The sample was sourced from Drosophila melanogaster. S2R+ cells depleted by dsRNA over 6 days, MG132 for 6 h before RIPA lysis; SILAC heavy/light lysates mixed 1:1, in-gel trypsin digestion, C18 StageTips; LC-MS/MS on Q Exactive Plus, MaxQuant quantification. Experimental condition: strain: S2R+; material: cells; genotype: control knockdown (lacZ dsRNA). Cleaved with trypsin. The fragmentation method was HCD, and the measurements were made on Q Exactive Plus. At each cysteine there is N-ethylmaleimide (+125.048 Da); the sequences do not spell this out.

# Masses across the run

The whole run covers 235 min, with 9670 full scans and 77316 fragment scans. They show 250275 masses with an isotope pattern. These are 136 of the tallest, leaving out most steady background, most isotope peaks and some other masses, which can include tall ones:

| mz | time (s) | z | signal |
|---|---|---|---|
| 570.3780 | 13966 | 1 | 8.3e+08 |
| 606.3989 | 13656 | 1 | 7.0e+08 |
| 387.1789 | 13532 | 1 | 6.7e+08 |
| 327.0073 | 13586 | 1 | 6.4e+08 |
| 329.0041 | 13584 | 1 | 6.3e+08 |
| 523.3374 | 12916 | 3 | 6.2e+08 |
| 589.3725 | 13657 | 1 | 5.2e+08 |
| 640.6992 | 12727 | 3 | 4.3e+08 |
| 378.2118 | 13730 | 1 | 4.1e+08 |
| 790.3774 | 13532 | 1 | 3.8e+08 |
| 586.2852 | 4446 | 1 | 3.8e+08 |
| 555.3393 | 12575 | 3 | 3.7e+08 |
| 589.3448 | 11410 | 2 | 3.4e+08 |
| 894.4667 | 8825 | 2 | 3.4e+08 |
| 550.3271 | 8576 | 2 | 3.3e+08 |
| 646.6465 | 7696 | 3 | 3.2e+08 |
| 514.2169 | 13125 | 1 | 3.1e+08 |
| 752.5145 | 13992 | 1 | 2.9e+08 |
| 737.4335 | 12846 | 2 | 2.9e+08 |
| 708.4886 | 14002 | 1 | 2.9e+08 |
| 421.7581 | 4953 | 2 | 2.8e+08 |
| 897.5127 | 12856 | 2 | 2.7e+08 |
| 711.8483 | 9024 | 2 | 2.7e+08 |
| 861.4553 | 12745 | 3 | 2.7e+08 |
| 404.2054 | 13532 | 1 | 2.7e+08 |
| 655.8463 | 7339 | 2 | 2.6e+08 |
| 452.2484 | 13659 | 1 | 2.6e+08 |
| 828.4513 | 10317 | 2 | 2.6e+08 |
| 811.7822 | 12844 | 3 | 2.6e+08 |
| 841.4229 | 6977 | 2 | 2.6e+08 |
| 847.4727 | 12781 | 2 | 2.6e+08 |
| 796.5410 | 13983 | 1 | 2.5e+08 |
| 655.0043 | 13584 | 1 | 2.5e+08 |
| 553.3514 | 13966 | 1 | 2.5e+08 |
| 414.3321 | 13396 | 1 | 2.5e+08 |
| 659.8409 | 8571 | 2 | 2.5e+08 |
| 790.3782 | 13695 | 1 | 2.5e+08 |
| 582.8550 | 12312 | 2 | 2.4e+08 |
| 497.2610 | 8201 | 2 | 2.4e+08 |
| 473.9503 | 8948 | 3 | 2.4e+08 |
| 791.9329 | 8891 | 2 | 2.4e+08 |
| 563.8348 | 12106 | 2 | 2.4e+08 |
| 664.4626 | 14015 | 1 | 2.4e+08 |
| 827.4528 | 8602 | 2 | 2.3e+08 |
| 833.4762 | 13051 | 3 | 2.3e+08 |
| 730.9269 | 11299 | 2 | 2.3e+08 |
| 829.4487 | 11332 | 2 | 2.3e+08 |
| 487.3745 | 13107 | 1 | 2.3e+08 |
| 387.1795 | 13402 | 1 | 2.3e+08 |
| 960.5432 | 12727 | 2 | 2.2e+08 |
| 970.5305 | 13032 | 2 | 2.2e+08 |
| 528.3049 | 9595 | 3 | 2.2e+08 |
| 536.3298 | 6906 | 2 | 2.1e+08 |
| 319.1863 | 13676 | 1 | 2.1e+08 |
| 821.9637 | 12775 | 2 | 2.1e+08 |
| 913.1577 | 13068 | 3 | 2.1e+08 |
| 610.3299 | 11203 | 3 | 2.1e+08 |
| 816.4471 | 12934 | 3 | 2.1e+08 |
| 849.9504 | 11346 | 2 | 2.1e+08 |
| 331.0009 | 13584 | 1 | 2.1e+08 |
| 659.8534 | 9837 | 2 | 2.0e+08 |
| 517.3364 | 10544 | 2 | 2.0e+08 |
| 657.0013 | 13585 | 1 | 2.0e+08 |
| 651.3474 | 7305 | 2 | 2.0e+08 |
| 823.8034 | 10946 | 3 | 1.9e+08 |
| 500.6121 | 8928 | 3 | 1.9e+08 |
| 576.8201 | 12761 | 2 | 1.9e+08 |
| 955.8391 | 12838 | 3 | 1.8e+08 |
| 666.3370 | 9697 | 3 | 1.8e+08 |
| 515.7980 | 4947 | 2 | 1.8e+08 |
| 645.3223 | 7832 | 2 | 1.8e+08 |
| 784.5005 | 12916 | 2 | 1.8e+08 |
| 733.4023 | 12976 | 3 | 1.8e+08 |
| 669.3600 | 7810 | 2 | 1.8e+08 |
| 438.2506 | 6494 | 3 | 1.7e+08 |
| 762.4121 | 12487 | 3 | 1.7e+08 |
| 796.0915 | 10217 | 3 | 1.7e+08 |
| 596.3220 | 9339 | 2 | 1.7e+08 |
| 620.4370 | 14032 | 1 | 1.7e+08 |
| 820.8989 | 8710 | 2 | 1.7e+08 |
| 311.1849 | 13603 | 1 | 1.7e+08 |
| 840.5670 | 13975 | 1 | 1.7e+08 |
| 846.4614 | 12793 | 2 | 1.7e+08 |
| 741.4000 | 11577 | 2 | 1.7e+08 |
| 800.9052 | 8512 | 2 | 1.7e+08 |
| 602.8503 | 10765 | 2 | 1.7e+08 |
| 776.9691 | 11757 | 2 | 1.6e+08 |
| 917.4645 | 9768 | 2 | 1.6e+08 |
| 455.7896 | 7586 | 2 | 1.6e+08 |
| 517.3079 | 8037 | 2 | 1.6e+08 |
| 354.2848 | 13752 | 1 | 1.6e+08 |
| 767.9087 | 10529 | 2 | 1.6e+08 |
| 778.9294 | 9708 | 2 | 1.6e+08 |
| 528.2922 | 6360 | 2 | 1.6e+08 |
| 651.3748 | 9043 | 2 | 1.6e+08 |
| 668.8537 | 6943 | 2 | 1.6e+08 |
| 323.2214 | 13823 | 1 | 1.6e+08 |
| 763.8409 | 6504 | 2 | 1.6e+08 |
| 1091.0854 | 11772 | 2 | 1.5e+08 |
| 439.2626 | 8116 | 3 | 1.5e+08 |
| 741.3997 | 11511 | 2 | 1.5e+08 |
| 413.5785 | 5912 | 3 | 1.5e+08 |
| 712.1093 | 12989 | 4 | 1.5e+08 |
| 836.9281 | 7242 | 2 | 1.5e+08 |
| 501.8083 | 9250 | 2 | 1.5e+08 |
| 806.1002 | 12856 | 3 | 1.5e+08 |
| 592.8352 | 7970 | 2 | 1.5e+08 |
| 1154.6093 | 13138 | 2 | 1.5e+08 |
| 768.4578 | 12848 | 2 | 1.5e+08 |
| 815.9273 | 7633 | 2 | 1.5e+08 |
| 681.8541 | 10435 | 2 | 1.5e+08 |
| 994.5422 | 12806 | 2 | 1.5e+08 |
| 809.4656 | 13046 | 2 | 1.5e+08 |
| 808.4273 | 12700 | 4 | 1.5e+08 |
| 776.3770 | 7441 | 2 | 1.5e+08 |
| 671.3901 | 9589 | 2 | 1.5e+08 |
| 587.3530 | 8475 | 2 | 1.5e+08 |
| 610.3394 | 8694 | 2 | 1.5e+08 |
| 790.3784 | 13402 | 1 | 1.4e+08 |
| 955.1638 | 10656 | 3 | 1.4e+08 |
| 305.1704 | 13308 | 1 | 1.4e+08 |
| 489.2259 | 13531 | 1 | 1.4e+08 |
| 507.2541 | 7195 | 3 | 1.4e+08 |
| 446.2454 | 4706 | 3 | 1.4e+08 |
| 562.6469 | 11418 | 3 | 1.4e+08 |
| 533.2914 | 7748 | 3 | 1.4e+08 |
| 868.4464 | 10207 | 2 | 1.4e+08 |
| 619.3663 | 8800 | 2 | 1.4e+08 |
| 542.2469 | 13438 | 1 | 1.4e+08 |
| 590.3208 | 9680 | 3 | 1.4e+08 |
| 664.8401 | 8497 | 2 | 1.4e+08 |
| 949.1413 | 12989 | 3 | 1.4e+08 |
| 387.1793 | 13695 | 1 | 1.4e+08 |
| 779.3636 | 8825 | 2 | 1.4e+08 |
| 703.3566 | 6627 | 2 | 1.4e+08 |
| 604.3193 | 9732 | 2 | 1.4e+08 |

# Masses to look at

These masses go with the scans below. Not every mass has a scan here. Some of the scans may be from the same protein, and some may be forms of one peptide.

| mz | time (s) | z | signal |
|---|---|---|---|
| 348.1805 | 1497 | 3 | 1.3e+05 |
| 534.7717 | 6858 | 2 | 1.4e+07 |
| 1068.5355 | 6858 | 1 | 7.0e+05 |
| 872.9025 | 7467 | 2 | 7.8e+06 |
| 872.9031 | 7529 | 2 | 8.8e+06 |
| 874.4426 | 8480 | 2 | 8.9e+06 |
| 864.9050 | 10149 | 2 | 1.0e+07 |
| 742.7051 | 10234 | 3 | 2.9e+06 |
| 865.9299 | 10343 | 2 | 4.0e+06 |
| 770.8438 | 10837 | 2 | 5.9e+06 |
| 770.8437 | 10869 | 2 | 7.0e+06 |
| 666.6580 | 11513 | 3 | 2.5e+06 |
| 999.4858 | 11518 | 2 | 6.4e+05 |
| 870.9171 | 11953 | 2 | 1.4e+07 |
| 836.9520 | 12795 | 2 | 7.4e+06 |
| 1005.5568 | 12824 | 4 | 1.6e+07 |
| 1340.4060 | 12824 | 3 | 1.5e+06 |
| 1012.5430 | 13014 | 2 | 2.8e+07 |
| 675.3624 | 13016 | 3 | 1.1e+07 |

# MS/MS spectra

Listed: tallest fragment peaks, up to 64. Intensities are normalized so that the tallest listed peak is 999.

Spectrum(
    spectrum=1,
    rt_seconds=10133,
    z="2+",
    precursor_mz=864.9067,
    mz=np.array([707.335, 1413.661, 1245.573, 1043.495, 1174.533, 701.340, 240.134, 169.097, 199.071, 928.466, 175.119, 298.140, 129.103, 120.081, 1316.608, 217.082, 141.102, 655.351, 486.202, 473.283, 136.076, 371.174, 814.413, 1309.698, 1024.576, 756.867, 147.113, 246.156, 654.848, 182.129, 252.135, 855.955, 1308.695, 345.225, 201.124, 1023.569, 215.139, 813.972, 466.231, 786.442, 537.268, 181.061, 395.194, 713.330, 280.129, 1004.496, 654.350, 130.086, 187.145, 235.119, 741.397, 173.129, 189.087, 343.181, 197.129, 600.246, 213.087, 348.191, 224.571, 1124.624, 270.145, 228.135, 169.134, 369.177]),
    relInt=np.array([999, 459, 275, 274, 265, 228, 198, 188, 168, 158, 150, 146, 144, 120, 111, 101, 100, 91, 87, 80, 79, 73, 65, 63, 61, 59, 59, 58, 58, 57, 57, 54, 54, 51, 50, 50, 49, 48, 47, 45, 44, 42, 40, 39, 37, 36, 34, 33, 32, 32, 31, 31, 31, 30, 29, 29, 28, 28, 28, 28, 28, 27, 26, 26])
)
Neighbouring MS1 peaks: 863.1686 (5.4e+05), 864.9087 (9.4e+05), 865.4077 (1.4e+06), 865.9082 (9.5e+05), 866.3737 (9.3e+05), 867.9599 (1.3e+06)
Potential peptides:
  ESVPAAMDNICGAVAR | 99%
Protein: FI03275p (CG32164-RA, B5RIL6)
Identified fragments:
m/z 141.102: int. PA-CO
m/z 169.097: int. PA
m/z 169.134: int. VP-CO
m/z 175.119: y1+
m/z 189.087: a2+
m/z 197.129: int. VP
m/z 199.071: b2-H2O+
m/z 217.082: b2+
m/z 228.135: int. NI
m/z 240.134: int. PAA
m/z 246.156: y2+
m/z 298.140: b3-H2O+
m/z 345.225: y3+
m/z 371.174: int. PAAM
m/z 395.194: b4-H2O+
m/z 466.231: b5-H2O+
m/z 473.283: y5+
m/z 486.202: int. PAAMD
m/z 537.268: b6-H2O+
m/z 600.246: int. PAAMDN
m/z 701.340: y6+
m/z 707.335: y13++
m/z 756.867: y14++
m/z 928.466: y8+
m/z 1043.495: y9+
m/z 1174.533: y10+
m/z 1245.573: y11+
m/z 1316.608: y12+
m/z 1413.661: y13+

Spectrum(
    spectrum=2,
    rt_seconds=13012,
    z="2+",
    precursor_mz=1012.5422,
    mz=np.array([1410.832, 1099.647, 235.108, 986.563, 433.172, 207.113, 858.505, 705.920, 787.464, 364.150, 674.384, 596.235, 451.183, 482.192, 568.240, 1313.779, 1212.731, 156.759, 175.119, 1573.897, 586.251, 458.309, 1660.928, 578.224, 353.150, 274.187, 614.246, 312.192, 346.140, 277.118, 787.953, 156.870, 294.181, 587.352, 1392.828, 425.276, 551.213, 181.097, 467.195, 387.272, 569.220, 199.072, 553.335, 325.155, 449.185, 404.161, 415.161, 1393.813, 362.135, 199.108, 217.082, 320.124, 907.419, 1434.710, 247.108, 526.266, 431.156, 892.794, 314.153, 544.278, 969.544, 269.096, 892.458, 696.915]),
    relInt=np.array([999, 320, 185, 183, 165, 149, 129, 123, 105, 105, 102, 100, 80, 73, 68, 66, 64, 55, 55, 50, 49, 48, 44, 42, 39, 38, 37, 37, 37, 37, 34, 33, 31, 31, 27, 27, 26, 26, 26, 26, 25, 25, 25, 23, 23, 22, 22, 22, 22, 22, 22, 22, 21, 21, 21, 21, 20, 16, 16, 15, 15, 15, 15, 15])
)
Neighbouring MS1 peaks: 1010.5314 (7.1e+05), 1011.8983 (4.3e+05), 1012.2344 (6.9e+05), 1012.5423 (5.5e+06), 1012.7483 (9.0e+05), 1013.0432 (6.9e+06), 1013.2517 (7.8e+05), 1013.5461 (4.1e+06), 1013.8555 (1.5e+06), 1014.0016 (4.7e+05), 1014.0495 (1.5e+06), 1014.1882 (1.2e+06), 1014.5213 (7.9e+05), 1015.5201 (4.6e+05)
Potential peptides:
  SFESYPTILQALSEAIVR | 99%
Protein: FI03275p (CG32164-RA, B5RIL6)
Identified fragments:
m/z 175.119: y1+
m/z 181.097: int. PT-H2O
m/z 199.072: int. ES-H2O
m/z 199.108: int. PT
m/z 207.113: a2+
m/z 217.082: int. ES
m/z 235.108: b2+
m/z 274.187: y2+
m/z 277.118: int. FE
m/z 294.181: int. PTI-H2O
m/z 312.192: int. PTI
m/z 346.140: b3-H2O+
m/z 364.150: b3+
m/z 387.272: y3+
m/z 425.276: int. PTIL
m/z 433.172: b4-H2O+
m/z 451.183: b4+
m/z 458.309: y4+
m/z 553.335: int. PTILQ
m/z 586.251: a5+
m/z 587.352: y5+
m/z 596.235: b5-H2O+
m/z 614.246: b5+
m/z 674.384: y6+
m/z 696.915: y13-H2O++
m/z 705.920: y13++
m/z 787.464: y7+
m/z 858.505: y8+
m/z 907.419: b8-H2O+
m/z 969.544: y9-NH3+
m/z 986.563: y9+
m/z 1099.647: y10+
m/z 1212.731: y11+
m/z 1313.779: y12+
m/z 1392.828: y13-H2O+
m/z 1393.813: y13-NH3+
m/z 1410.832: y13+
m/z 1573.897: y14+
m/z 1660.928: y15+

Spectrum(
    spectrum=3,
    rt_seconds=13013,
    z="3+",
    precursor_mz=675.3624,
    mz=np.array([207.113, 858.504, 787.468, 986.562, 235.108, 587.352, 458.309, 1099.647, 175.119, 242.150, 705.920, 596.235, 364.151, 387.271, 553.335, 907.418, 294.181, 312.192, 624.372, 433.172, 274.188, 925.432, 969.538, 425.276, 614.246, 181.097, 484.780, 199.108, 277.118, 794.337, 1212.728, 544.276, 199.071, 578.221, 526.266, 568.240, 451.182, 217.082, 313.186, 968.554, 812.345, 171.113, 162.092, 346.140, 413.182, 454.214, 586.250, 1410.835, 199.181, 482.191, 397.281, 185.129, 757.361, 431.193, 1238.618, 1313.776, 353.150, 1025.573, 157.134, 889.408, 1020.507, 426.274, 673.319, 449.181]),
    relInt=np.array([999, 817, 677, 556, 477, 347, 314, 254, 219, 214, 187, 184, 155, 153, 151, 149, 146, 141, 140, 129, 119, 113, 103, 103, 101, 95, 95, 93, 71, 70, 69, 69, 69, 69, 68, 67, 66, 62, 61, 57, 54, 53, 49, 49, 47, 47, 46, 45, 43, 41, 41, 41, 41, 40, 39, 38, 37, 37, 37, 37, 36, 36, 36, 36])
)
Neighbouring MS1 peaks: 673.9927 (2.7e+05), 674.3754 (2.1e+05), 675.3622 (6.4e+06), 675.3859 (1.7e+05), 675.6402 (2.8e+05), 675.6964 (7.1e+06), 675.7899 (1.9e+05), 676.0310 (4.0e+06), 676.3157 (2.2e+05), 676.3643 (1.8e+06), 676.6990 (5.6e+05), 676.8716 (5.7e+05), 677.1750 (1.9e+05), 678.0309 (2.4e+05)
The same neutral mass as scan 2, at another charge and at about the same time. Shared peaks include scan 2's y7+, y8+, y9+, y10+, y11+, y12+, y13+ and y13++.
Potential peptides:
  SFESYPTILQALSEAIVR | 99%
Protein: FI03275p (CG32164-RA, B5RIL6)
Identified fragments:
m/z 157.134: int. AL-CO
m/z 171.113: int. PT-CO
m/z 175.119: y1+
m/z 181.097: int. PT-H2O
m/z 185.129: int. AL
m/z 199.071: int. ES-H2O
m/z 199.108: int. PT
m/z 207.113: a2+
m/z 217.082: int. ES
m/z 235.108: b2+
m/z 242.150: int. LQ
m/z 274.188: y2+
m/z 277.118: int. FE
m/z 294.181: y5++
m/z 312.192: int. PTI
m/z 313.186: int. LQA
m/z 346.140: b3-H2O+
m/z 364.151: b3+
m/z 387.271: y3+
m/z 425.276: int. PTIL
m/z 426.274: int. ILQA
m/z 433.172: b4-H2O+
m/z 451.182: b4+
m/z 458.309: y4+
m/z 484.780: y9-H2O++
m/z 553.335: int. PTILQ
m/z 586.250: a5+
m/z 587.352: y5+
m/z 596.235: b5-H2O+
m/z 614.246: b5+
m/z 624.372: int. PTILQA
m/z 705.920: y13++
m/z 787.468: y7+
m/z 794.337: b7-H2O+
m/z 812.345: b7+
m/z 858.504: y8+
m/z 907.418: b8-H2O+
m/z 925.432: b8+
m/z 968.554: y9-H2O+
m/z 969.538: y9-NH3+
m/z 986.562: y9+
m/z 1020.507: b9-H2O+
m/z 1099.647: y10+
m/z 1212.728: y11+
m/z 1313.776: y12+
m/z 1410.835: y13+

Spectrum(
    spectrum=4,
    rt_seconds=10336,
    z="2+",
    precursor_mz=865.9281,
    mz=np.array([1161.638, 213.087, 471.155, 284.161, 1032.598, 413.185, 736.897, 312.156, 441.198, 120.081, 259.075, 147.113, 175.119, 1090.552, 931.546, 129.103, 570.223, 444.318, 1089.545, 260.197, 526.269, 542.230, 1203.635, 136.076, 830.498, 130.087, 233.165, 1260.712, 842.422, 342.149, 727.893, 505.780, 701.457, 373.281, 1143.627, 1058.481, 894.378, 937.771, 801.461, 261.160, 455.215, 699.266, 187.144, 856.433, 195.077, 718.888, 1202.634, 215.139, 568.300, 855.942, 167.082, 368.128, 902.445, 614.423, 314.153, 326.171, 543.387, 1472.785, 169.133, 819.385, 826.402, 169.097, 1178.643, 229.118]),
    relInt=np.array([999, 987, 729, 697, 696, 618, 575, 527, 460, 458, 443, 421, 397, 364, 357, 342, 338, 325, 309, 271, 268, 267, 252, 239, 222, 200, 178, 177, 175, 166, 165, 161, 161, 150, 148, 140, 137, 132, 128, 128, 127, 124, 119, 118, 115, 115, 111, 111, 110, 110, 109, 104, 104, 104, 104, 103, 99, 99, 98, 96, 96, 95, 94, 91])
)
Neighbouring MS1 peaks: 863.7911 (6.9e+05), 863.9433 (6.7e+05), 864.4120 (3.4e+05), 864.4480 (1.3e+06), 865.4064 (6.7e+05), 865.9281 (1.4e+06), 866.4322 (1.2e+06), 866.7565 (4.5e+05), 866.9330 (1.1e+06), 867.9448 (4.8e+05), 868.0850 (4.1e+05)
Potential peptides:
  [Gln->pyro-Glu]-QM[Oxidation]PDVETTESAVALIK | 99%
Protein: FI03275p (CG32164-RA, B5RIL6)
Identified fragments:
m/z 129.103: y1-H2O+
m/z 130.087: y1-NH3+
m/z 147.113: y1+
m/z 195.077: b2-CH4SO+
m/z 213.087: int. PD
m/z 229.118: int. VE
m/z 259.075: b2+
m/z 260.197: y2+
m/z 312.156: int. PDV
m/z 373.281: y3+
m/z 441.198: int. PDVE
m/z 444.318: y4+
m/z 471.155: b4+
m/z 542.230: a5+
m/z 543.387: y5+
m/z 570.223: b5+
m/z 614.423: y6+
m/z 699.266: b6+
m/z 701.457: y7+
m/z 727.893: y14-H2O++
m/z 736.897: y14++
m/z 830.498: y8+
m/z 931.546: y9+
m/z 1032.598: y10+
m/z 1143.627: y11-H2O+
m/z 1161.638: y11+
m/z 1260.712: y12+
m/z 1472.785: y14+

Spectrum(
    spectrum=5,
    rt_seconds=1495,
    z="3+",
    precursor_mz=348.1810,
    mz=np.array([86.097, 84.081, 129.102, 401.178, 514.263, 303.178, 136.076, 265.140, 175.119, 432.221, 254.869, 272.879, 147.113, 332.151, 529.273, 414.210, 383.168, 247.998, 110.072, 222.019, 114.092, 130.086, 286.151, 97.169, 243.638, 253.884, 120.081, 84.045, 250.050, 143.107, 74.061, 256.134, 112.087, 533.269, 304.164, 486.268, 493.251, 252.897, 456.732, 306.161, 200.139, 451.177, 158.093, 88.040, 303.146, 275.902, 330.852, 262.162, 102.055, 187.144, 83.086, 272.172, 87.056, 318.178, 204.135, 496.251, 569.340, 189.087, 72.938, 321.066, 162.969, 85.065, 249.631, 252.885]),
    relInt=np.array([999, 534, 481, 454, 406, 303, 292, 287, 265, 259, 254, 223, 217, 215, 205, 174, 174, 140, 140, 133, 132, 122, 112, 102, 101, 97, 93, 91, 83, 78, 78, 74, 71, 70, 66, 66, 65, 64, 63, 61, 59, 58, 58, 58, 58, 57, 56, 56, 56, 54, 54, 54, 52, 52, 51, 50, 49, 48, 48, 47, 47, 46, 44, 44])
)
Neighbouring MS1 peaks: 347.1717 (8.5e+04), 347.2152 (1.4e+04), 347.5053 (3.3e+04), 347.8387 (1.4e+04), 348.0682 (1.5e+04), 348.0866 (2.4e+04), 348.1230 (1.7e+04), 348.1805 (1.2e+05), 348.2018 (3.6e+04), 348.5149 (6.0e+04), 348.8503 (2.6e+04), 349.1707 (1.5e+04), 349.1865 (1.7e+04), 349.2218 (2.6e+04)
Potential peptides:
  ERDLPEQR | 99%
Protein: FI03275p (CG32164-RA, B5RIL6)
Identified fragments:
m/z 84.045: immonium E-H2O
m/z 86.097: immonium L/I
m/z 88.040: immonium D
m/z 102.055: a1+
m/z 112.087: immonium R-NH3
m/z 158.093: y1-NH3+
m/z 175.119: y1+
m/z 256.134: y4-H2O++
m/z 265.140: y4++
m/z 286.151: b2+
m/z 303.178: y2+
m/z 306.161: b5++
m/z 383.168: b3-H2O+
m/z 401.178: b3+
m/z 414.210: y3-H2O+
m/z 432.221: y3+
m/z 486.268: a4+
m/z 496.251: b4-H2O+
m/z 514.263: b4+
m/z 529.273: y4+

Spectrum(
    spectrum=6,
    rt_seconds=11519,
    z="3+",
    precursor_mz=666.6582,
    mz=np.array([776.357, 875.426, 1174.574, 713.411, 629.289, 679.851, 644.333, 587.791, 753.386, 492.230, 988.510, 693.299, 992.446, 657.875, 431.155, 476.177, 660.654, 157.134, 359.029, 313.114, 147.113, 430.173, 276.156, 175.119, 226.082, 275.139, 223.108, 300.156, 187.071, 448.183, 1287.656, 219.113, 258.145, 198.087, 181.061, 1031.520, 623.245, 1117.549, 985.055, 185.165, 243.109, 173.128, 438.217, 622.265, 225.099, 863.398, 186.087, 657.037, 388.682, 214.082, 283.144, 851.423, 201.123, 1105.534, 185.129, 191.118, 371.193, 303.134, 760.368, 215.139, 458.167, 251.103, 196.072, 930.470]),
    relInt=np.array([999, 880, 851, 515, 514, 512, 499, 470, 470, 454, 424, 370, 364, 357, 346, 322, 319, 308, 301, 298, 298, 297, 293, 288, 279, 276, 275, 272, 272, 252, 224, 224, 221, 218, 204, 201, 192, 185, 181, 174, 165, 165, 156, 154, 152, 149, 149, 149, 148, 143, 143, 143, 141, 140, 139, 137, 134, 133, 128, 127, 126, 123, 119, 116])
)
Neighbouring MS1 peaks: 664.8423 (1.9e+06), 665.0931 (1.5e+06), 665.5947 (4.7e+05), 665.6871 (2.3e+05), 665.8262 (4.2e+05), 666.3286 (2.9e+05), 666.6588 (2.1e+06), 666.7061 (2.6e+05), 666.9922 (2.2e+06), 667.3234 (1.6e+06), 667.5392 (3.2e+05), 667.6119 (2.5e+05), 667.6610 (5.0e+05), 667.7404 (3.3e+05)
Potential peptides:
  QNSYFALGEIVFHSEEK | 99%
Protein: FI03275p (CG32164-RA, B5RIL6)
Identified fragments:
m/z 147.113: y1+
m/z 157.134: int. AL-CO
m/z 185.129: int. AL
m/z 187.071: int. GE
m/z 191.118: int. FA-CO
m/z 219.113: int. FA
m/z 223.108: int. SY-CO
m/z 225.099: b2-H2O+
m/z 226.082: b2-NH3+
m/z 243.109: b2+
m/z 251.103: int. SY
m/z 258.145: y2-H2O+
m/z 276.156: y2+
m/z 300.156: int. LGE
m/z 313.114: b3-NH3+
m/z 371.193: int. ALGE
m/z 388.682: y6++
m/z 438.217: y7++
m/z 476.177: b4-NH3+
m/z 492.230: y4+
m/z 587.791: y10++
m/z 622.265: b5-H2O+
m/z 623.245: b5-NH3+
m/z 629.289: y5+
m/z 644.333: y11++
m/z 660.654: parent-H2O+++
m/z 679.851: y12++
m/z 693.299: b6-H2O+
m/z 753.386: y13++
m/z 776.357: y6+
m/z 863.398: b8-H2O+
m/z 875.426: y7+
m/z 988.510: y8+
m/z 992.446: b9-H2O+
m/z 1105.534: b10-H2O+
m/z 1117.549: y9+
m/z 1174.574: y10+
m/z 1287.656: y11+

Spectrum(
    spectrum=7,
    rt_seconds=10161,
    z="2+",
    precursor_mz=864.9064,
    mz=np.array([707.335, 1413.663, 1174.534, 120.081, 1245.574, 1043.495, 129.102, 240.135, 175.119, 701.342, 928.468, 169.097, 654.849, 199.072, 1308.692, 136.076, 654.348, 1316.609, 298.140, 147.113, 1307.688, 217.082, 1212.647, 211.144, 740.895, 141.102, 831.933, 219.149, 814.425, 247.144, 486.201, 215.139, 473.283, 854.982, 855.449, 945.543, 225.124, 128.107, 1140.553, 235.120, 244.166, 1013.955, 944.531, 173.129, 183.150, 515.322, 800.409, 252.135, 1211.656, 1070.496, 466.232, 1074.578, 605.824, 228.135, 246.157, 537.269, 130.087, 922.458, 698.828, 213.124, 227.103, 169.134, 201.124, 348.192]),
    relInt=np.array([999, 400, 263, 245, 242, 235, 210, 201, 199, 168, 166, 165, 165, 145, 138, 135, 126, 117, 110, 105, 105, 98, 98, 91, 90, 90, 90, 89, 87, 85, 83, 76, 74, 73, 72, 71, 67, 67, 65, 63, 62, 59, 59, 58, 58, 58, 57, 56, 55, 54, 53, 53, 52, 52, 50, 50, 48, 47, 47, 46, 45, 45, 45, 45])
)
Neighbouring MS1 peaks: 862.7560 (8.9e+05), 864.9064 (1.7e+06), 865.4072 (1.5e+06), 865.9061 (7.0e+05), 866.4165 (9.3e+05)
Same precursor as scan 1 and at about the same time. The peaks in common include scan 1's y6+, y8+, y9+, y10+, y11+, y12+, y13+ and y13++.
Potential peptides:
  ESVPAAMDNICGAVAR | 99%
Protein: FI03275p (CG32164-RA, B5RIL6)
Identified fragments:
m/z 141.102: int. PA-CO
m/z 169.097: int. PA
m/z 175.119: y1+
m/z 199.072: b2-H2O+
m/z 217.082: b2+
m/z 228.135: int. NI
m/z 240.135: int. PAA
m/z 246.157: y2+
m/z 298.140: b3-H2O+
m/z 466.232: b5-H2O+
m/z 473.283: y5+
m/z 486.201: int. PAAMD
m/z 537.269: b6-H2O+
m/z 698.828: y13-NH3++
m/z 701.342: y6+
m/z 707.335: y13++
m/z 814.425: y7+
m/z 928.468: y8+
m/z 1043.495: y9+
m/z 1174.534: y10+
m/z 1245.574: y11+
m/z 1316.609: y12+
m/z 1413.663: y13+

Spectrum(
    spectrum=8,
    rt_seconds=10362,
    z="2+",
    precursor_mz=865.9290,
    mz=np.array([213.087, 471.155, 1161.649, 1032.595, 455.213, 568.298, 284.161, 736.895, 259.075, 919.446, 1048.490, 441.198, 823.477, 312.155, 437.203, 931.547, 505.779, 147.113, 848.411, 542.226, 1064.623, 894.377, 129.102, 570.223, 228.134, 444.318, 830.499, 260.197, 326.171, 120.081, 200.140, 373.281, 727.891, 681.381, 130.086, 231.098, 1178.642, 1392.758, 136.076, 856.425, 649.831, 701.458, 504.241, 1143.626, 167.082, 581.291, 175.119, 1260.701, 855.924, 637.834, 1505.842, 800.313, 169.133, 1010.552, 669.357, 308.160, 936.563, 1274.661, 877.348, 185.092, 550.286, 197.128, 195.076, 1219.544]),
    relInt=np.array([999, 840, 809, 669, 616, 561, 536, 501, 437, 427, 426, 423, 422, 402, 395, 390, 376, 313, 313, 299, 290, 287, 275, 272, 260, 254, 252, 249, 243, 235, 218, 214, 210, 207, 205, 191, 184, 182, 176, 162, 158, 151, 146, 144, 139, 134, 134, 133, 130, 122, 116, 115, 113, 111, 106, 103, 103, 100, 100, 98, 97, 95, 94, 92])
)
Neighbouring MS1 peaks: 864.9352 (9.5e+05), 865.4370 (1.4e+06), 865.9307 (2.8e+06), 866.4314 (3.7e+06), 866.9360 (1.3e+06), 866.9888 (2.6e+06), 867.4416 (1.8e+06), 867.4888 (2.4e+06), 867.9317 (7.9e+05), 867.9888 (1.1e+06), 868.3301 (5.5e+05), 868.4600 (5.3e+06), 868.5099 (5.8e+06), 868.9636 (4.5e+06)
The same precursor as scan 4 and at about the same time. Shared peaks include that scan's y3+, y4+, y7+, y8+, y9+, y10+, y12+ and y14++.
Potential peptides:
  [Gln->pyro-Glu]-QM[Oxidation]PDVETTESAVALIK | 99%
Protein: FI03275p (CG32164-RA, B5RIL6)
Identified fragments:
m/z 129.102: y1-H2O+
m/z 130.086: y1-NH3+
m/z 147.113: y1+
m/z 195.076: b2-CH4SO+
m/z 259.075: b2+
m/z 260.197: y2+
m/z 312.155: int. PDV
m/z 373.281: y3+
m/z 441.198: int. PDVE
m/z 444.318: y4+
m/z 471.155: b4+
m/z 542.226: a5+
m/z 570.223: b5+
m/z 701.458: y7+
m/z 727.891: y14-H2O++
m/z 736.895: y14++
m/z 800.313: b7+
m/z 830.499: y8+
m/z 931.547: y9+
m/z 1032.595: y10+
m/z 1143.626: y11-H2O+
m/z 1260.701: y12+

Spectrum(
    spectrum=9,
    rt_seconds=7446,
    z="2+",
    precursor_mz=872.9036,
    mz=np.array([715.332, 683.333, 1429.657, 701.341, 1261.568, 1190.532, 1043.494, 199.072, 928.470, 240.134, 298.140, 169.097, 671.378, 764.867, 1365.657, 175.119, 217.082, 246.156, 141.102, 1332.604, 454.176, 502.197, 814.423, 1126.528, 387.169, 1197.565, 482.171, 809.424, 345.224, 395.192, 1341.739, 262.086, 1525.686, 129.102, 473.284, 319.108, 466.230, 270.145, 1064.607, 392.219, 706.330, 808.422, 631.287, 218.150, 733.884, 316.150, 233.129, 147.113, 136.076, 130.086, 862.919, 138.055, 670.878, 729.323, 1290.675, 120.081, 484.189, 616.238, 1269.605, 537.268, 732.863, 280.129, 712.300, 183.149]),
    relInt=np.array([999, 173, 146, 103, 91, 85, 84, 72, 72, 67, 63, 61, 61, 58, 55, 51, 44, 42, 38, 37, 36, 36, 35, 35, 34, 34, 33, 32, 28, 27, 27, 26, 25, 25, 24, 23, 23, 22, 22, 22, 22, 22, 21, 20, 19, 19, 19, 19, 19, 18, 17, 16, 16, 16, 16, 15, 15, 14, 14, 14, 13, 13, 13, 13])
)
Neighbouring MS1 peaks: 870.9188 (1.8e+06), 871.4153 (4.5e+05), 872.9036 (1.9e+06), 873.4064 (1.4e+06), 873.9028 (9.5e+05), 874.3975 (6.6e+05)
Compared with scan 1, the neutral mass is about 15.99 Da heavier. Shared peaks include scan 1's b2+, y1+, y2+, y3+, y5+, y6+, y8+ and y9+. Shifted by that mass, divided by the ion's charge: that scan's y10+ to 1190.532, y11+ to 1261.568, y12+ to 1332.604, y13+ to 1429.657, y13++ to 715.332.
Potential peptides:
  ESVPAAM[Oxidation]DNICGAVAR | 99%
Protein: FI03275p (CG32164-RA, B5RIL6)
Identified fragments:
m/z 141.102: int. PA-CO
m/z 169.097: int. PA
m/z 175.119: y1+
m/z 199.072: b2-H2O+
m/z 217.082: b2+
m/z 240.134: int. PAA
m/z 246.156: y2+
m/z 298.140: b3-H2O+
m/z 316.150: b3+
m/z 345.224: y3+
m/z 387.169: int. PAAM[Oxidation]
m/z 395.192: b4-H2O+
m/z 466.230: b5-H2O+
m/z 473.284: y5+
m/z 502.197: int. PAAM[Oxidation]D
m/z 537.268: b6-H2O+
m/z 616.238: int. PAAM[Oxidation]DN
m/z 631.287: y11++
m/z 683.333: y13-CH4SO++
m/z 701.341: y6+
m/z 706.330: y13-H2O++
m/z 715.332: y13++
m/z 732.863: y14-CH4SO++
m/z 764.867: y14++
m/z 814.423: y7+
m/z 928.470: y8+
m/z 1043.494: y9+
m/z 1126.528: y10-CH4SO+
m/z 1190.532: y10+
m/z 1197.565: y11-CH4SO+
m/z 1261.568: y11+
m/z 1332.604: y12+
m/z 1365.657: y13-CH4SO+
m/z 1429.657: y13+

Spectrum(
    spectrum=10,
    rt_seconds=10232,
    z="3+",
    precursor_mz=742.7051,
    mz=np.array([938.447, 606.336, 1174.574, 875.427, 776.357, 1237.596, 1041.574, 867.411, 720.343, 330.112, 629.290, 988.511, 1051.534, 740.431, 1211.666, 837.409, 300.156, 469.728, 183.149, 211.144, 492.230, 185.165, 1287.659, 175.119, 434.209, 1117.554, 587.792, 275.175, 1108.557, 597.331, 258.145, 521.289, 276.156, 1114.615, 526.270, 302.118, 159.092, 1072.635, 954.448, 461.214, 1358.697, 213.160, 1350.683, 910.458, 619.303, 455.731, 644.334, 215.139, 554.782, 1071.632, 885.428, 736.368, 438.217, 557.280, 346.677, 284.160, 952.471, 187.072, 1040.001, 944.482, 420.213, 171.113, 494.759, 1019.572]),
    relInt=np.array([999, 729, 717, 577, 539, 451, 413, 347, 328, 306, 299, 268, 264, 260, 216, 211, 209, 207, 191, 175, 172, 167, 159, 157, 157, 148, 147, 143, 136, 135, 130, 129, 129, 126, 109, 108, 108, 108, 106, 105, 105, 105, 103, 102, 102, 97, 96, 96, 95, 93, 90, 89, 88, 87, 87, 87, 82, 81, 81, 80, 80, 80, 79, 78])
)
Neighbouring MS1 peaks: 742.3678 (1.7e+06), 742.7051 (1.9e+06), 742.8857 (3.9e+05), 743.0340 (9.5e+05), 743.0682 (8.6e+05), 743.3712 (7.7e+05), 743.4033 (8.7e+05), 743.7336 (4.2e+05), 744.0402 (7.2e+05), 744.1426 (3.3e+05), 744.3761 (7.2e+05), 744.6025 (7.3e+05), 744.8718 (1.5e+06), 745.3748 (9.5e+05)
Potential peptides:
  ARQNSYFALGEIVFHSEEK with an M+1 precursor | 99%
Protein: FI03275p (CG32164-RA, B5RIL6)
Identified fragments:
m/z 171.113: int. LG
m/z 185.165: int. IV-CO
m/z 187.072: int. GE
m/z 213.160: int. IV
m/z 258.145: y2-H2O+
m/z 276.156: y2+
m/z 300.156: int. LGE
m/z 434.209: b7++
m/z 438.217: y7++
m/z 461.214: b8-NH3++
m/z 469.728: b8++
m/z 492.230: y4+
m/z 494.759: y8++
m/z 526.270: b9++
m/z 554.782: b10++
m/z 557.280: b5+
m/z 587.792: y10++
m/z 619.303: b11++
m/z 629.290: y5+
m/z 644.334: y11++
m/z 720.343: b6+
m/z 736.368: parent-H2O+++
m/z 776.357: y6+
m/z 867.411: b7+
m/z 875.427: y7+
m/z 910.458: a8+
m/z 938.447: b8+
m/z 988.511: y8+
m/z 1040.001: b18++
m/z 1051.534: b9+
m/z 1108.557: b10+
m/z 1117.554: y9+
m/z 1174.574: y10+
m/z 1237.596: b11+
m/z 1287.659: y11+
m/z 1350.683: b12+
m/z 1358.697: y12+

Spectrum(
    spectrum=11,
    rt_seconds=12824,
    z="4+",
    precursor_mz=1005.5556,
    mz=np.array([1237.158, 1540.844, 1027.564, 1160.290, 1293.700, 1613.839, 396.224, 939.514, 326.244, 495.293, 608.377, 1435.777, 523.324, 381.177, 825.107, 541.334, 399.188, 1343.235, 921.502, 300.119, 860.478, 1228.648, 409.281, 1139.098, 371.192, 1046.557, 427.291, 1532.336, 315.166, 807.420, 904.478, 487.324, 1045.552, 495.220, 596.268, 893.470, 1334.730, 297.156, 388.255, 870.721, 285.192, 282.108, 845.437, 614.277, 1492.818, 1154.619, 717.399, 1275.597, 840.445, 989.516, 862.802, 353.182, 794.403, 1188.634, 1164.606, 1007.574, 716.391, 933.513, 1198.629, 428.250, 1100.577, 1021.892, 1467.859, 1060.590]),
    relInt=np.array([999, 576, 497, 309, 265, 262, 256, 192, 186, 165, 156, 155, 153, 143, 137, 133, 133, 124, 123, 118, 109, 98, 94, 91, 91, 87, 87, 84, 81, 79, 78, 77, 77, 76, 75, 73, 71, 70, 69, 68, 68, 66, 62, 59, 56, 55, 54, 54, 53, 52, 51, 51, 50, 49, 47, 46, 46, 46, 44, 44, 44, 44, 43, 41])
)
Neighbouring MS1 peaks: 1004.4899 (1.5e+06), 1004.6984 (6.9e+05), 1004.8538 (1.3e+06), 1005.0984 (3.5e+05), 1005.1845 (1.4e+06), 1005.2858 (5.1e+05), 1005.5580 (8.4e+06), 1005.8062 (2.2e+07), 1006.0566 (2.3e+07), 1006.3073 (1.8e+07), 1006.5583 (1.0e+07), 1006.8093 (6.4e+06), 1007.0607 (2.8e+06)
Potential peptides:
  LIVTNPDSVPLGQVLPVWLNHLPLKDDTVENDVIQK | 99%
Protein: FI03275p (CG32164-RA, B5RIL6)
Identified fragments:
m/z 282.108: int. PDS-H2O
m/z 297.156: int. VTN-H2O
m/z 300.119: int. PDS
m/z 315.166: int. VTN
m/z 326.244: b3+
m/z 388.255: y3+
m/z 396.224: int. PLGQ
m/z 399.188: int. PDSV
m/z 409.281: b4-H2O+
m/z 427.291: b4+
m/z 428.250: int. IVTN
m/z 487.324: y4+
m/z 495.293: int. PLGQV
m/z 523.324: b5-H2O+
m/z 541.334: b5+
m/z 608.377: int. PLGQVL
m/z 716.391: y6+
m/z 807.420: y14++
m/z 825.107: y21+++
m/z 840.445: b8+
m/z 845.437: y7+
m/z 862.802: y22+++
m/z 921.502: b9-H2O+
m/z 939.514: b9+
m/z 989.516: y17++
m/z 1027.564: y27+++
m/z 1045.552: y9+
m/z 1046.557: y9+ 13C
m/z 1060.590: y28+++
m/z 1139.098: y19++
m/z 1160.290: y31+++
m/z 1188.634: y20++
m/z 1228.648: y21-NH3++
m/z 1237.158: y21++
m/z 1275.597: y11+
m/z 1293.700: y22++
m/z 1334.730: b13+
m/z 1343.235: y23++
m/z 1435.777: y25++
m/z 1532.336: y27-NH3++
m/z 1540.844: y27++
m/z 1613.839: y14+

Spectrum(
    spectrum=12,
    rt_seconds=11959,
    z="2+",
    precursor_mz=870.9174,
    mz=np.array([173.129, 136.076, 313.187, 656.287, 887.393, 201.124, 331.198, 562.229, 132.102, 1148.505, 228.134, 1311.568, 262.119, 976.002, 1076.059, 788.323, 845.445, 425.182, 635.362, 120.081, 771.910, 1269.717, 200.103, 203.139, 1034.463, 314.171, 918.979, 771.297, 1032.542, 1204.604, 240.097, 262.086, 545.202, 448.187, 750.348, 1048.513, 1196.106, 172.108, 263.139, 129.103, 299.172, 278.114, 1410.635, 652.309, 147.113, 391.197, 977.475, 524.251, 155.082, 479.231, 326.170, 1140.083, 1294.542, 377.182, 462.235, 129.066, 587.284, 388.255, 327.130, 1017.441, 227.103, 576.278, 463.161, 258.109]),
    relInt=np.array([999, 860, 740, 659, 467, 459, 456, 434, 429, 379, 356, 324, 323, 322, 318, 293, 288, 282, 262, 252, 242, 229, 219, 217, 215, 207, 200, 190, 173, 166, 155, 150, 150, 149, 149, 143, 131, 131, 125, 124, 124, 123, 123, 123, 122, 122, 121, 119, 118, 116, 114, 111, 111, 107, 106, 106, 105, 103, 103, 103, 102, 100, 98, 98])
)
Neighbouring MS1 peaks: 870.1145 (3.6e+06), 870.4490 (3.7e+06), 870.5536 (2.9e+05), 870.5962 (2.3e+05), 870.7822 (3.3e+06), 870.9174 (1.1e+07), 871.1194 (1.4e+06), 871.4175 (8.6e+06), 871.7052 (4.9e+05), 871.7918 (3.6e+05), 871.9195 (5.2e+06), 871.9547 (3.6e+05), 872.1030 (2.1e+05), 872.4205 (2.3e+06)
Potential peptides:
  VSNM[Oxidation]NPEVFNYVQAL | 99%
Protein: FI03275p (CG32164-RA, B5RIL6)
Identified fragments:
m/z 120.081: immonium F
m/z 132.102: y1+
m/z 136.076: immonium Y
m/z 203.139: y2+
m/z 299.172: int. VQA
m/z 313.187: y3-H2O+
m/z 314.171: y3-NH3+
m/z 326.170: int. PEV
m/z 331.198: y3+
m/z 377.182: int. NYV
m/z 391.197: int. YVQ
m/z 425.182: int. FNY
m/z 448.187: b4+
m/z 462.235: int. YVQA
m/z 463.161: int. SNM[Oxidation]N
m/z 524.251: int. VFNY
m/z 545.202: b5-NH3+
m/z 562.229: b5+
m/z 587.284: int. PEVFN
m/z 750.348: int. PEVFNY
m/z 771.297: b7-NH3+
m/z 788.323: b7+
m/z 887.393: b8+
m/z 1017.441: b9-NH3+
m/z 1034.463: b9+
m/z 1148.505: b10+
m/z 1294.542: b11-NH3+
m/z 1311.568: b11+
m/z 1410.635: b12+

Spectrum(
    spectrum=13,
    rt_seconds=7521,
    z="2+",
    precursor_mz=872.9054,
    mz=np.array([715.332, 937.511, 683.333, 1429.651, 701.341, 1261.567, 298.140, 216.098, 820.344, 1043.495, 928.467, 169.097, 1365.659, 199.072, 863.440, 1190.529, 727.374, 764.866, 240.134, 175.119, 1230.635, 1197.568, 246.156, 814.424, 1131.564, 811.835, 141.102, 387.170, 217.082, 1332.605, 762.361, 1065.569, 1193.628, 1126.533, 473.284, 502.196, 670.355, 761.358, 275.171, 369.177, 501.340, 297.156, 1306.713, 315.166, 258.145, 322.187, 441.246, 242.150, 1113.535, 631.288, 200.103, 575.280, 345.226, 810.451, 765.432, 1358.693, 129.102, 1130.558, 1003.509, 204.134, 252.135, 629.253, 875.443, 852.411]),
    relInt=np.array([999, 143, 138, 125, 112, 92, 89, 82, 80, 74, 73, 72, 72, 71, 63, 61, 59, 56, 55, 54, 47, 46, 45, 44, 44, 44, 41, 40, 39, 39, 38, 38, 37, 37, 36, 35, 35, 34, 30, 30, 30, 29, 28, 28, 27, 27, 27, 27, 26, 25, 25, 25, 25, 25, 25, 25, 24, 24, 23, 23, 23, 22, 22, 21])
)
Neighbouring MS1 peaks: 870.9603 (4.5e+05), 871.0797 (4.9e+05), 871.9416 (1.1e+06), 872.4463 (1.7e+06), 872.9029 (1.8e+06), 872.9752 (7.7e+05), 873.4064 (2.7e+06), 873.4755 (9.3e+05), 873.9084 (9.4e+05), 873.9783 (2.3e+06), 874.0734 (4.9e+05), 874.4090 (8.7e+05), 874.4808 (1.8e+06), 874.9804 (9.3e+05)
The same precursor as scan 9. The peaks in common include scan 9's y9+, y10+, y11+, y11++, y12+, y13+, y13++ and y14++.
Potential peptides:
  ESVPAAM[Oxidation]DNICGAVAR | 99%
Protein: FI03275p (CG32164-RA, B5RIL6)
Identified fragments:
m/z 141.102: int. PA-CO
m/z 169.097: int. PA
m/z 175.119: y1+
m/z 199.072: b2-H2O+
m/z 217.082: b2+
m/z 240.134: int. PAA
m/z 242.150: int. AVA
m/z 246.156: y2+
m/z 298.140: b3-H2O+
m/z 345.226: y3+
m/z 387.170: int. PAAM[Oxidation]
m/z 473.284: y5+
m/z 502.196: int. PAAM[Oxidation]D
m/z 631.288: y11++
m/z 683.333: y13-CH4SO++
m/z 701.341: y6+
m/z 715.332: y13++
m/z 764.866: y14++
m/z 814.424: y7+
m/z 928.467: y8+
m/z 1043.495: y9+
m/z 1126.533: y10-CH4SO+
m/z 1190.529: y10+
m/z 1197.568: y11-CH4SO+
m/z 1261.567: y11+
m/z 1332.605: y12+
m/z 1365.659: y13-CH4SO+
m/z 1429.651: y13+
Another precursor seems to contribute: QSVAQVQQIWEQNGK, 2+, precursor 871.94. Ions: y2+ 204.134, b2+ 216.098, b3+ 315.166, y5+ 575.280, y6+ 761.358, y9+ 1130.558

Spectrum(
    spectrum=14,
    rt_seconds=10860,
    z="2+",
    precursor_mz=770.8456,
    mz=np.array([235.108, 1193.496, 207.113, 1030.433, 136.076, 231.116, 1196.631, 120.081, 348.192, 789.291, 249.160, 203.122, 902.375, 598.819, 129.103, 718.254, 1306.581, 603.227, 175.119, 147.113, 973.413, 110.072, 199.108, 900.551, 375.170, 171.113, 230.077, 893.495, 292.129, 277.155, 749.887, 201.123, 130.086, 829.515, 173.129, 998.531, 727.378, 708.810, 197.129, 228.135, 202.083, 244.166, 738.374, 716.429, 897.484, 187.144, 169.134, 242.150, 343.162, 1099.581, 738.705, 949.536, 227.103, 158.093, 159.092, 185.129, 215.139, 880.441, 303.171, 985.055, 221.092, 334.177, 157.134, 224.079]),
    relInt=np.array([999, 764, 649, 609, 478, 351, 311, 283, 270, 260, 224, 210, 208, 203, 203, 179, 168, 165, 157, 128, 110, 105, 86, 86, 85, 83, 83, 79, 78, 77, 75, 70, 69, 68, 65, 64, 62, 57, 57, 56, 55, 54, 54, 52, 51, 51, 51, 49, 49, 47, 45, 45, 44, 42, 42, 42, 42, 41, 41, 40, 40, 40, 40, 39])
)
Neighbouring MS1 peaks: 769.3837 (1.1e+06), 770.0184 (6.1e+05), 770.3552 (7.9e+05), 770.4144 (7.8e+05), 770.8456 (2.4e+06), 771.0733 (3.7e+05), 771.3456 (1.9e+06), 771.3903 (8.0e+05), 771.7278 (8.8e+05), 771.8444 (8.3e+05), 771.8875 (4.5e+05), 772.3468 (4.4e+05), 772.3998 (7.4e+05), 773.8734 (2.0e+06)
Potential peptides:
  AYIYGALADCCK | 99%
Protein: FI03275p (CG32164-RA, B5RIL6)
Identified fragments:
m/z 129.103: y1-H2O+
m/z 130.086: y1-NH3+
m/z 136.076: immonium Y
m/z 147.113: y1+
m/z 157.134: int. AL-CO
m/z 185.129: int. AL
m/z 207.113: a2+
m/z 221.092: int. YG
m/z 235.108: b2+
m/z 242.150: int. GAL
m/z 249.160: int. YI-CO
m/z 277.155: int. YI
m/z 292.129: int. YGA
m/z 334.177: int. IYG
m/z 348.192: b3+
m/z 375.170: y2+
m/z 603.227: y3+
m/z 718.254: y4+
m/z 789.291: y5+
m/z 902.375: y6+
m/z 973.413: y7+
m/z 1030.433: y8+
m/z 1193.496: y9+
m/z 1306.581: y10+

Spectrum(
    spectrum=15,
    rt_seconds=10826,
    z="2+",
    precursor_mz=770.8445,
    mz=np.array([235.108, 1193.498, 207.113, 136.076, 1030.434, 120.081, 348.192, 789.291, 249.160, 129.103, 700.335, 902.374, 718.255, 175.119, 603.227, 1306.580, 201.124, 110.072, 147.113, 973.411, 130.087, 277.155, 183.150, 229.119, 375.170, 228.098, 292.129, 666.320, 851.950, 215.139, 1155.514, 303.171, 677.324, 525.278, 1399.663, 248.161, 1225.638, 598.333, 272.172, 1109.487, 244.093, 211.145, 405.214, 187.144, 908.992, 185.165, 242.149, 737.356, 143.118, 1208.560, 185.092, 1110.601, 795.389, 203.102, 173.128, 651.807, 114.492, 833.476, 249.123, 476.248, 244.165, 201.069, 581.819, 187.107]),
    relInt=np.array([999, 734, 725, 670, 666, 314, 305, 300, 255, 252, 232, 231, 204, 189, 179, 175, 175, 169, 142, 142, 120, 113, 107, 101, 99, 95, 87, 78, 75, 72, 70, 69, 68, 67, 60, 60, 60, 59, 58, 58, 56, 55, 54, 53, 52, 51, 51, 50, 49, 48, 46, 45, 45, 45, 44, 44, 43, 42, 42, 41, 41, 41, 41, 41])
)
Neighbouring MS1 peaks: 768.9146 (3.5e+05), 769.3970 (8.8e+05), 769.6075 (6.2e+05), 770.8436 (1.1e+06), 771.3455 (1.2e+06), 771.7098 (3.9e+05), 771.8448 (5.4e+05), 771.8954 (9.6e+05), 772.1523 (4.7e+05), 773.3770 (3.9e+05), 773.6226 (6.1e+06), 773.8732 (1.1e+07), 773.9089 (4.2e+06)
Same precursor as scan 14. Shared peaks include that scan's y3+, y4+, y5+, y6+, y7+, y8+, y9+ and y10+.
Potential peptides:
  AYIYGALADCCK | 99%
Protein: FI03275p (CG32164-RA, B5RIL6)
Identified fragments:
m/z 129.103: y1-H2O+
m/z 130.087: y1-NH3+
m/z 136.076: immonium Y
m/z 147.113: y1+
m/z 207.113: a2+
m/z 235.108: b2+
m/z 242.149: int. GAL
m/z 249.160: int. YI-CO
m/z 277.155: int. YI
m/z 292.129: int. YGA
m/z 348.192: b3+
m/z 375.170: y2+
m/z 405.214: int. IYGA
m/z 603.227: y3+
m/z 718.255: y4+
m/z 789.291: y5+
m/z 902.374: y6+
m/z 973.411: y7+
m/z 1030.434: y8+
m/z 1193.498: y9+
m/z 1306.580: y10+

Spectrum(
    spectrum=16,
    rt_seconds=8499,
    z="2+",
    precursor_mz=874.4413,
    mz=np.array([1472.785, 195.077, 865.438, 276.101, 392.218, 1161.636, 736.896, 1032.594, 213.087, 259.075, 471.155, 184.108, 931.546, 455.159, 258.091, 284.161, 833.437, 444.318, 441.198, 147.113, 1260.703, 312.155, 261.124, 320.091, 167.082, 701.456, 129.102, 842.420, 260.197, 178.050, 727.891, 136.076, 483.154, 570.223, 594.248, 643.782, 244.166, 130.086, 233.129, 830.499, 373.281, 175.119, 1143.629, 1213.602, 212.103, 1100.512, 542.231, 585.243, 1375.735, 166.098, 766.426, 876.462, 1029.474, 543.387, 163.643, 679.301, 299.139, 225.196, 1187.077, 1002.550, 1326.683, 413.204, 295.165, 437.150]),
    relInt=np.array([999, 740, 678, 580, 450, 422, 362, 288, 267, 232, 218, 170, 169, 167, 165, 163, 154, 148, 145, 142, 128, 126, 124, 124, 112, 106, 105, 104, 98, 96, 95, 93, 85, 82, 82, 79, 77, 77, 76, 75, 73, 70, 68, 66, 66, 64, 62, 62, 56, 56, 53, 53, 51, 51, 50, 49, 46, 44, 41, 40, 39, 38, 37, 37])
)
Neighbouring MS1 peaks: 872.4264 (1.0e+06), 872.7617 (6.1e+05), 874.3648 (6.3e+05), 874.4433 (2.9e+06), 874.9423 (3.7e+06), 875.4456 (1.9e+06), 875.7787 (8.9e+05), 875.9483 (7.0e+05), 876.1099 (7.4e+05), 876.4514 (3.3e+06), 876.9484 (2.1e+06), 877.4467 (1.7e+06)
Compared with scan 8, the neutral mass is about 17.02 Da heavier. Shared peaks include that scan's y3+, y4+, y7+, y8+, y9+, y10+, y12+ and y14++. Shifted by that mass: scan 8's b2+ to 276.101.
Potential peptides:
  QM[Oxidation]PDVETTESAVALIK | 99%
Protein: FI03275p (CG32164-RA, B5RIL6)
Identified fragments:
m/z 129.102: y1-H2O+
m/z 130.086: y1-NH3+
m/z 147.113: y1+
m/z 212.103: b2-CH4SO+
m/z 213.087: int. PD
m/z 258.091: b2-H2O+
m/z 259.075: b2-NH3+
m/z 260.197: y2+
m/z 276.101: b2+
m/z 312.155: int. PDV
m/z 373.281: y3+
m/z 441.198: int. PDVE
m/z 444.318: y4+
m/z 471.155: b4-NH3+
m/z 543.387: y5+
m/z 570.223: b5-NH3+
m/z 701.456: y7+
m/z 727.891: y14-H2O++
m/z 736.896: y14++
m/z 830.499: y8+
m/z 865.438: parent-H2O++
m/z 931.546: y9+
m/z 1032.594: y10+
m/z 1143.629: y11-H2O+
m/z 1161.636: y11+
m/z 1260.703: y12+
m/z 1375.735: y13+
m/z 1472.785: y14+

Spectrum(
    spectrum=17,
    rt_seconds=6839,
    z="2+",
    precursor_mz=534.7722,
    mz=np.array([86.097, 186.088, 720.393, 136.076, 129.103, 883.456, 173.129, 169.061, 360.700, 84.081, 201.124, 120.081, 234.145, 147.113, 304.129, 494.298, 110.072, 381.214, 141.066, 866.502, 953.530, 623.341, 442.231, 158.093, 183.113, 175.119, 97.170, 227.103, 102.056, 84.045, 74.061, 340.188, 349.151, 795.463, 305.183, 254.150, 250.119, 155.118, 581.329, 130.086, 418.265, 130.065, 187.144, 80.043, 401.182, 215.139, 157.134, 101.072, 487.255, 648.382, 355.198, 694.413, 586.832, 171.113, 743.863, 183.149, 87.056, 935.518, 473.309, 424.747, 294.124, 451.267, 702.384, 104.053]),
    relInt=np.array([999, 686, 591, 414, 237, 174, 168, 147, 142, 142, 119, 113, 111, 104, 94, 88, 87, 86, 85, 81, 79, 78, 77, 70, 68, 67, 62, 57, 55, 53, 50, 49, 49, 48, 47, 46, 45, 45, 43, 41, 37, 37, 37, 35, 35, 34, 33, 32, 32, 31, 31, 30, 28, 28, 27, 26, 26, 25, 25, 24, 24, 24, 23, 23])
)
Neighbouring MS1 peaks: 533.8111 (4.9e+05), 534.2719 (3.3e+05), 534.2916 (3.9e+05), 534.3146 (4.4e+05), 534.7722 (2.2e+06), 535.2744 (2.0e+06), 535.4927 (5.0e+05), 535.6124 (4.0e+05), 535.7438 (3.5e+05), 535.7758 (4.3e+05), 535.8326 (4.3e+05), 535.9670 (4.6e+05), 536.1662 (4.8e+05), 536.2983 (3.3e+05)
Potential peptides:
  ANYPELFSK | 99%
Protein: FI03275p (CG32164-RA, B5RIL6)
Identified fragments:
m/z 84.045: immonium E-H2O
m/z 84.081: immonium K-NH3
m/z 86.097: immonium L/I
m/z 87.056: immonium N
m/z 102.056: immonium E
m/z 120.081: immonium F
m/z 129.103: y1-H2O+
m/z 130.086: y1-NH3+
m/z 136.076: immonium Y
m/z 147.113: y1+
m/z 158.093: a2+
m/z 169.061: b2-NH3+
m/z 186.088: b2+
m/z 227.103: int. PE
m/z 234.145: y2+
m/z 340.188: int. PEL
m/z 349.151: b3+
m/z 360.700: y6++
m/z 381.214: y3+
m/z 442.231: y7++
m/z 487.255: int. PELF
m/z 494.298: y4+
m/z 623.341: y5+
m/z 702.384: y6-H2O+
m/z 720.393: y6+
m/z 883.456: y7+
Another precursor seems to contribute: LSATLYLASK, 2+, precursor 533.81. Ions: b2+ 201.124, y3+ 305.183, y4+ 418.265, y5+ 581.329, y6+ 694.413, y7+ 795.463, y8+ 866.502, y9+ 953.530

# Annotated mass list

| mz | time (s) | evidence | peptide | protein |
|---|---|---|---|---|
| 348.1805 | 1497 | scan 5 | ERDLPEQR | FI03275p (B5RIL6) |
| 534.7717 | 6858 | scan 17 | ANYPELFSK | FI03275p (B5RIL6) |
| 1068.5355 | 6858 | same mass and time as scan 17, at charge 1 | ANYPELFSK | FI03275p (B5RIL6) |
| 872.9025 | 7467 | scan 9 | ESVPAAM[Oxidation]DNICGAVAR | FI03275p (B5RIL6) |
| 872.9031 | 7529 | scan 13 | ESVPAAM[Oxidation]DNICGAVAR | FI03275p (B5RIL6) |
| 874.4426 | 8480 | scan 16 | QM[Oxidation]PDVETTESAVALIK | FI03275p (B5RIL6) |
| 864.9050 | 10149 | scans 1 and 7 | ESVPAAMDNICGAVAR | FI03275p (B5RIL6) |
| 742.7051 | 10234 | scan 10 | ARQNSYFALGEIVFHSEEK with an M+1 precursor | FI03275p (B5RIL6) |
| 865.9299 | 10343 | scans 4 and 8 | [Gln->pyro-Glu]-QM[Oxidation]PDVETTESAVALIK | FI03275p (B5RIL6) |
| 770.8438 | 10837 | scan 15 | AYIYGALADCCK | FI03275p (B5RIL6) |
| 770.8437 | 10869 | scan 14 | AYIYGALADCCK | FI03275p (B5RIL6) |
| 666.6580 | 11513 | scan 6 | QNSYFALGEIVFHSEEK | FI03275p (B5RIL6) |
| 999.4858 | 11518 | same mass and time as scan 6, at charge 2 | QNSYFALGEIVFHSEEK | FI03275p (B5RIL6) |
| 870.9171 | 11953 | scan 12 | VSNM[Oxidation]NPEVFNYVQAL | FI03275p (B5RIL6) |
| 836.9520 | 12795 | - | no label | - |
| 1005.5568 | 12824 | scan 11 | LIVTNPDSVPLGQVLPVWLNHLPLKDDTVENDVIQK | FI03275p (B5RIL6) |
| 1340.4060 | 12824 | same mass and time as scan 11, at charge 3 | LIVTNPDSVPLGQVLPVWLNHLPLKDDTVENDVIQK | FI03275p (B5RIL6) |
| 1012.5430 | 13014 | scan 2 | SFESYPTILQALSEAIVR | FI03275p (B5RIL6) |
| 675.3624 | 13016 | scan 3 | SFESYPTILQALSEAIVR | FI03275p (B5RIL6) |

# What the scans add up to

- Scans 1, 2, 3, 4, 5, 6, 7, 8, 9, 10, 11, 12, 13, 14, 15, 16 and 17: 10 peptides of FI03275p (CG32164-RA, B5RIL6). These scans cover residues 911-930, 958-1046, 1078-1093 and 1097-1120 of its 1120 residues.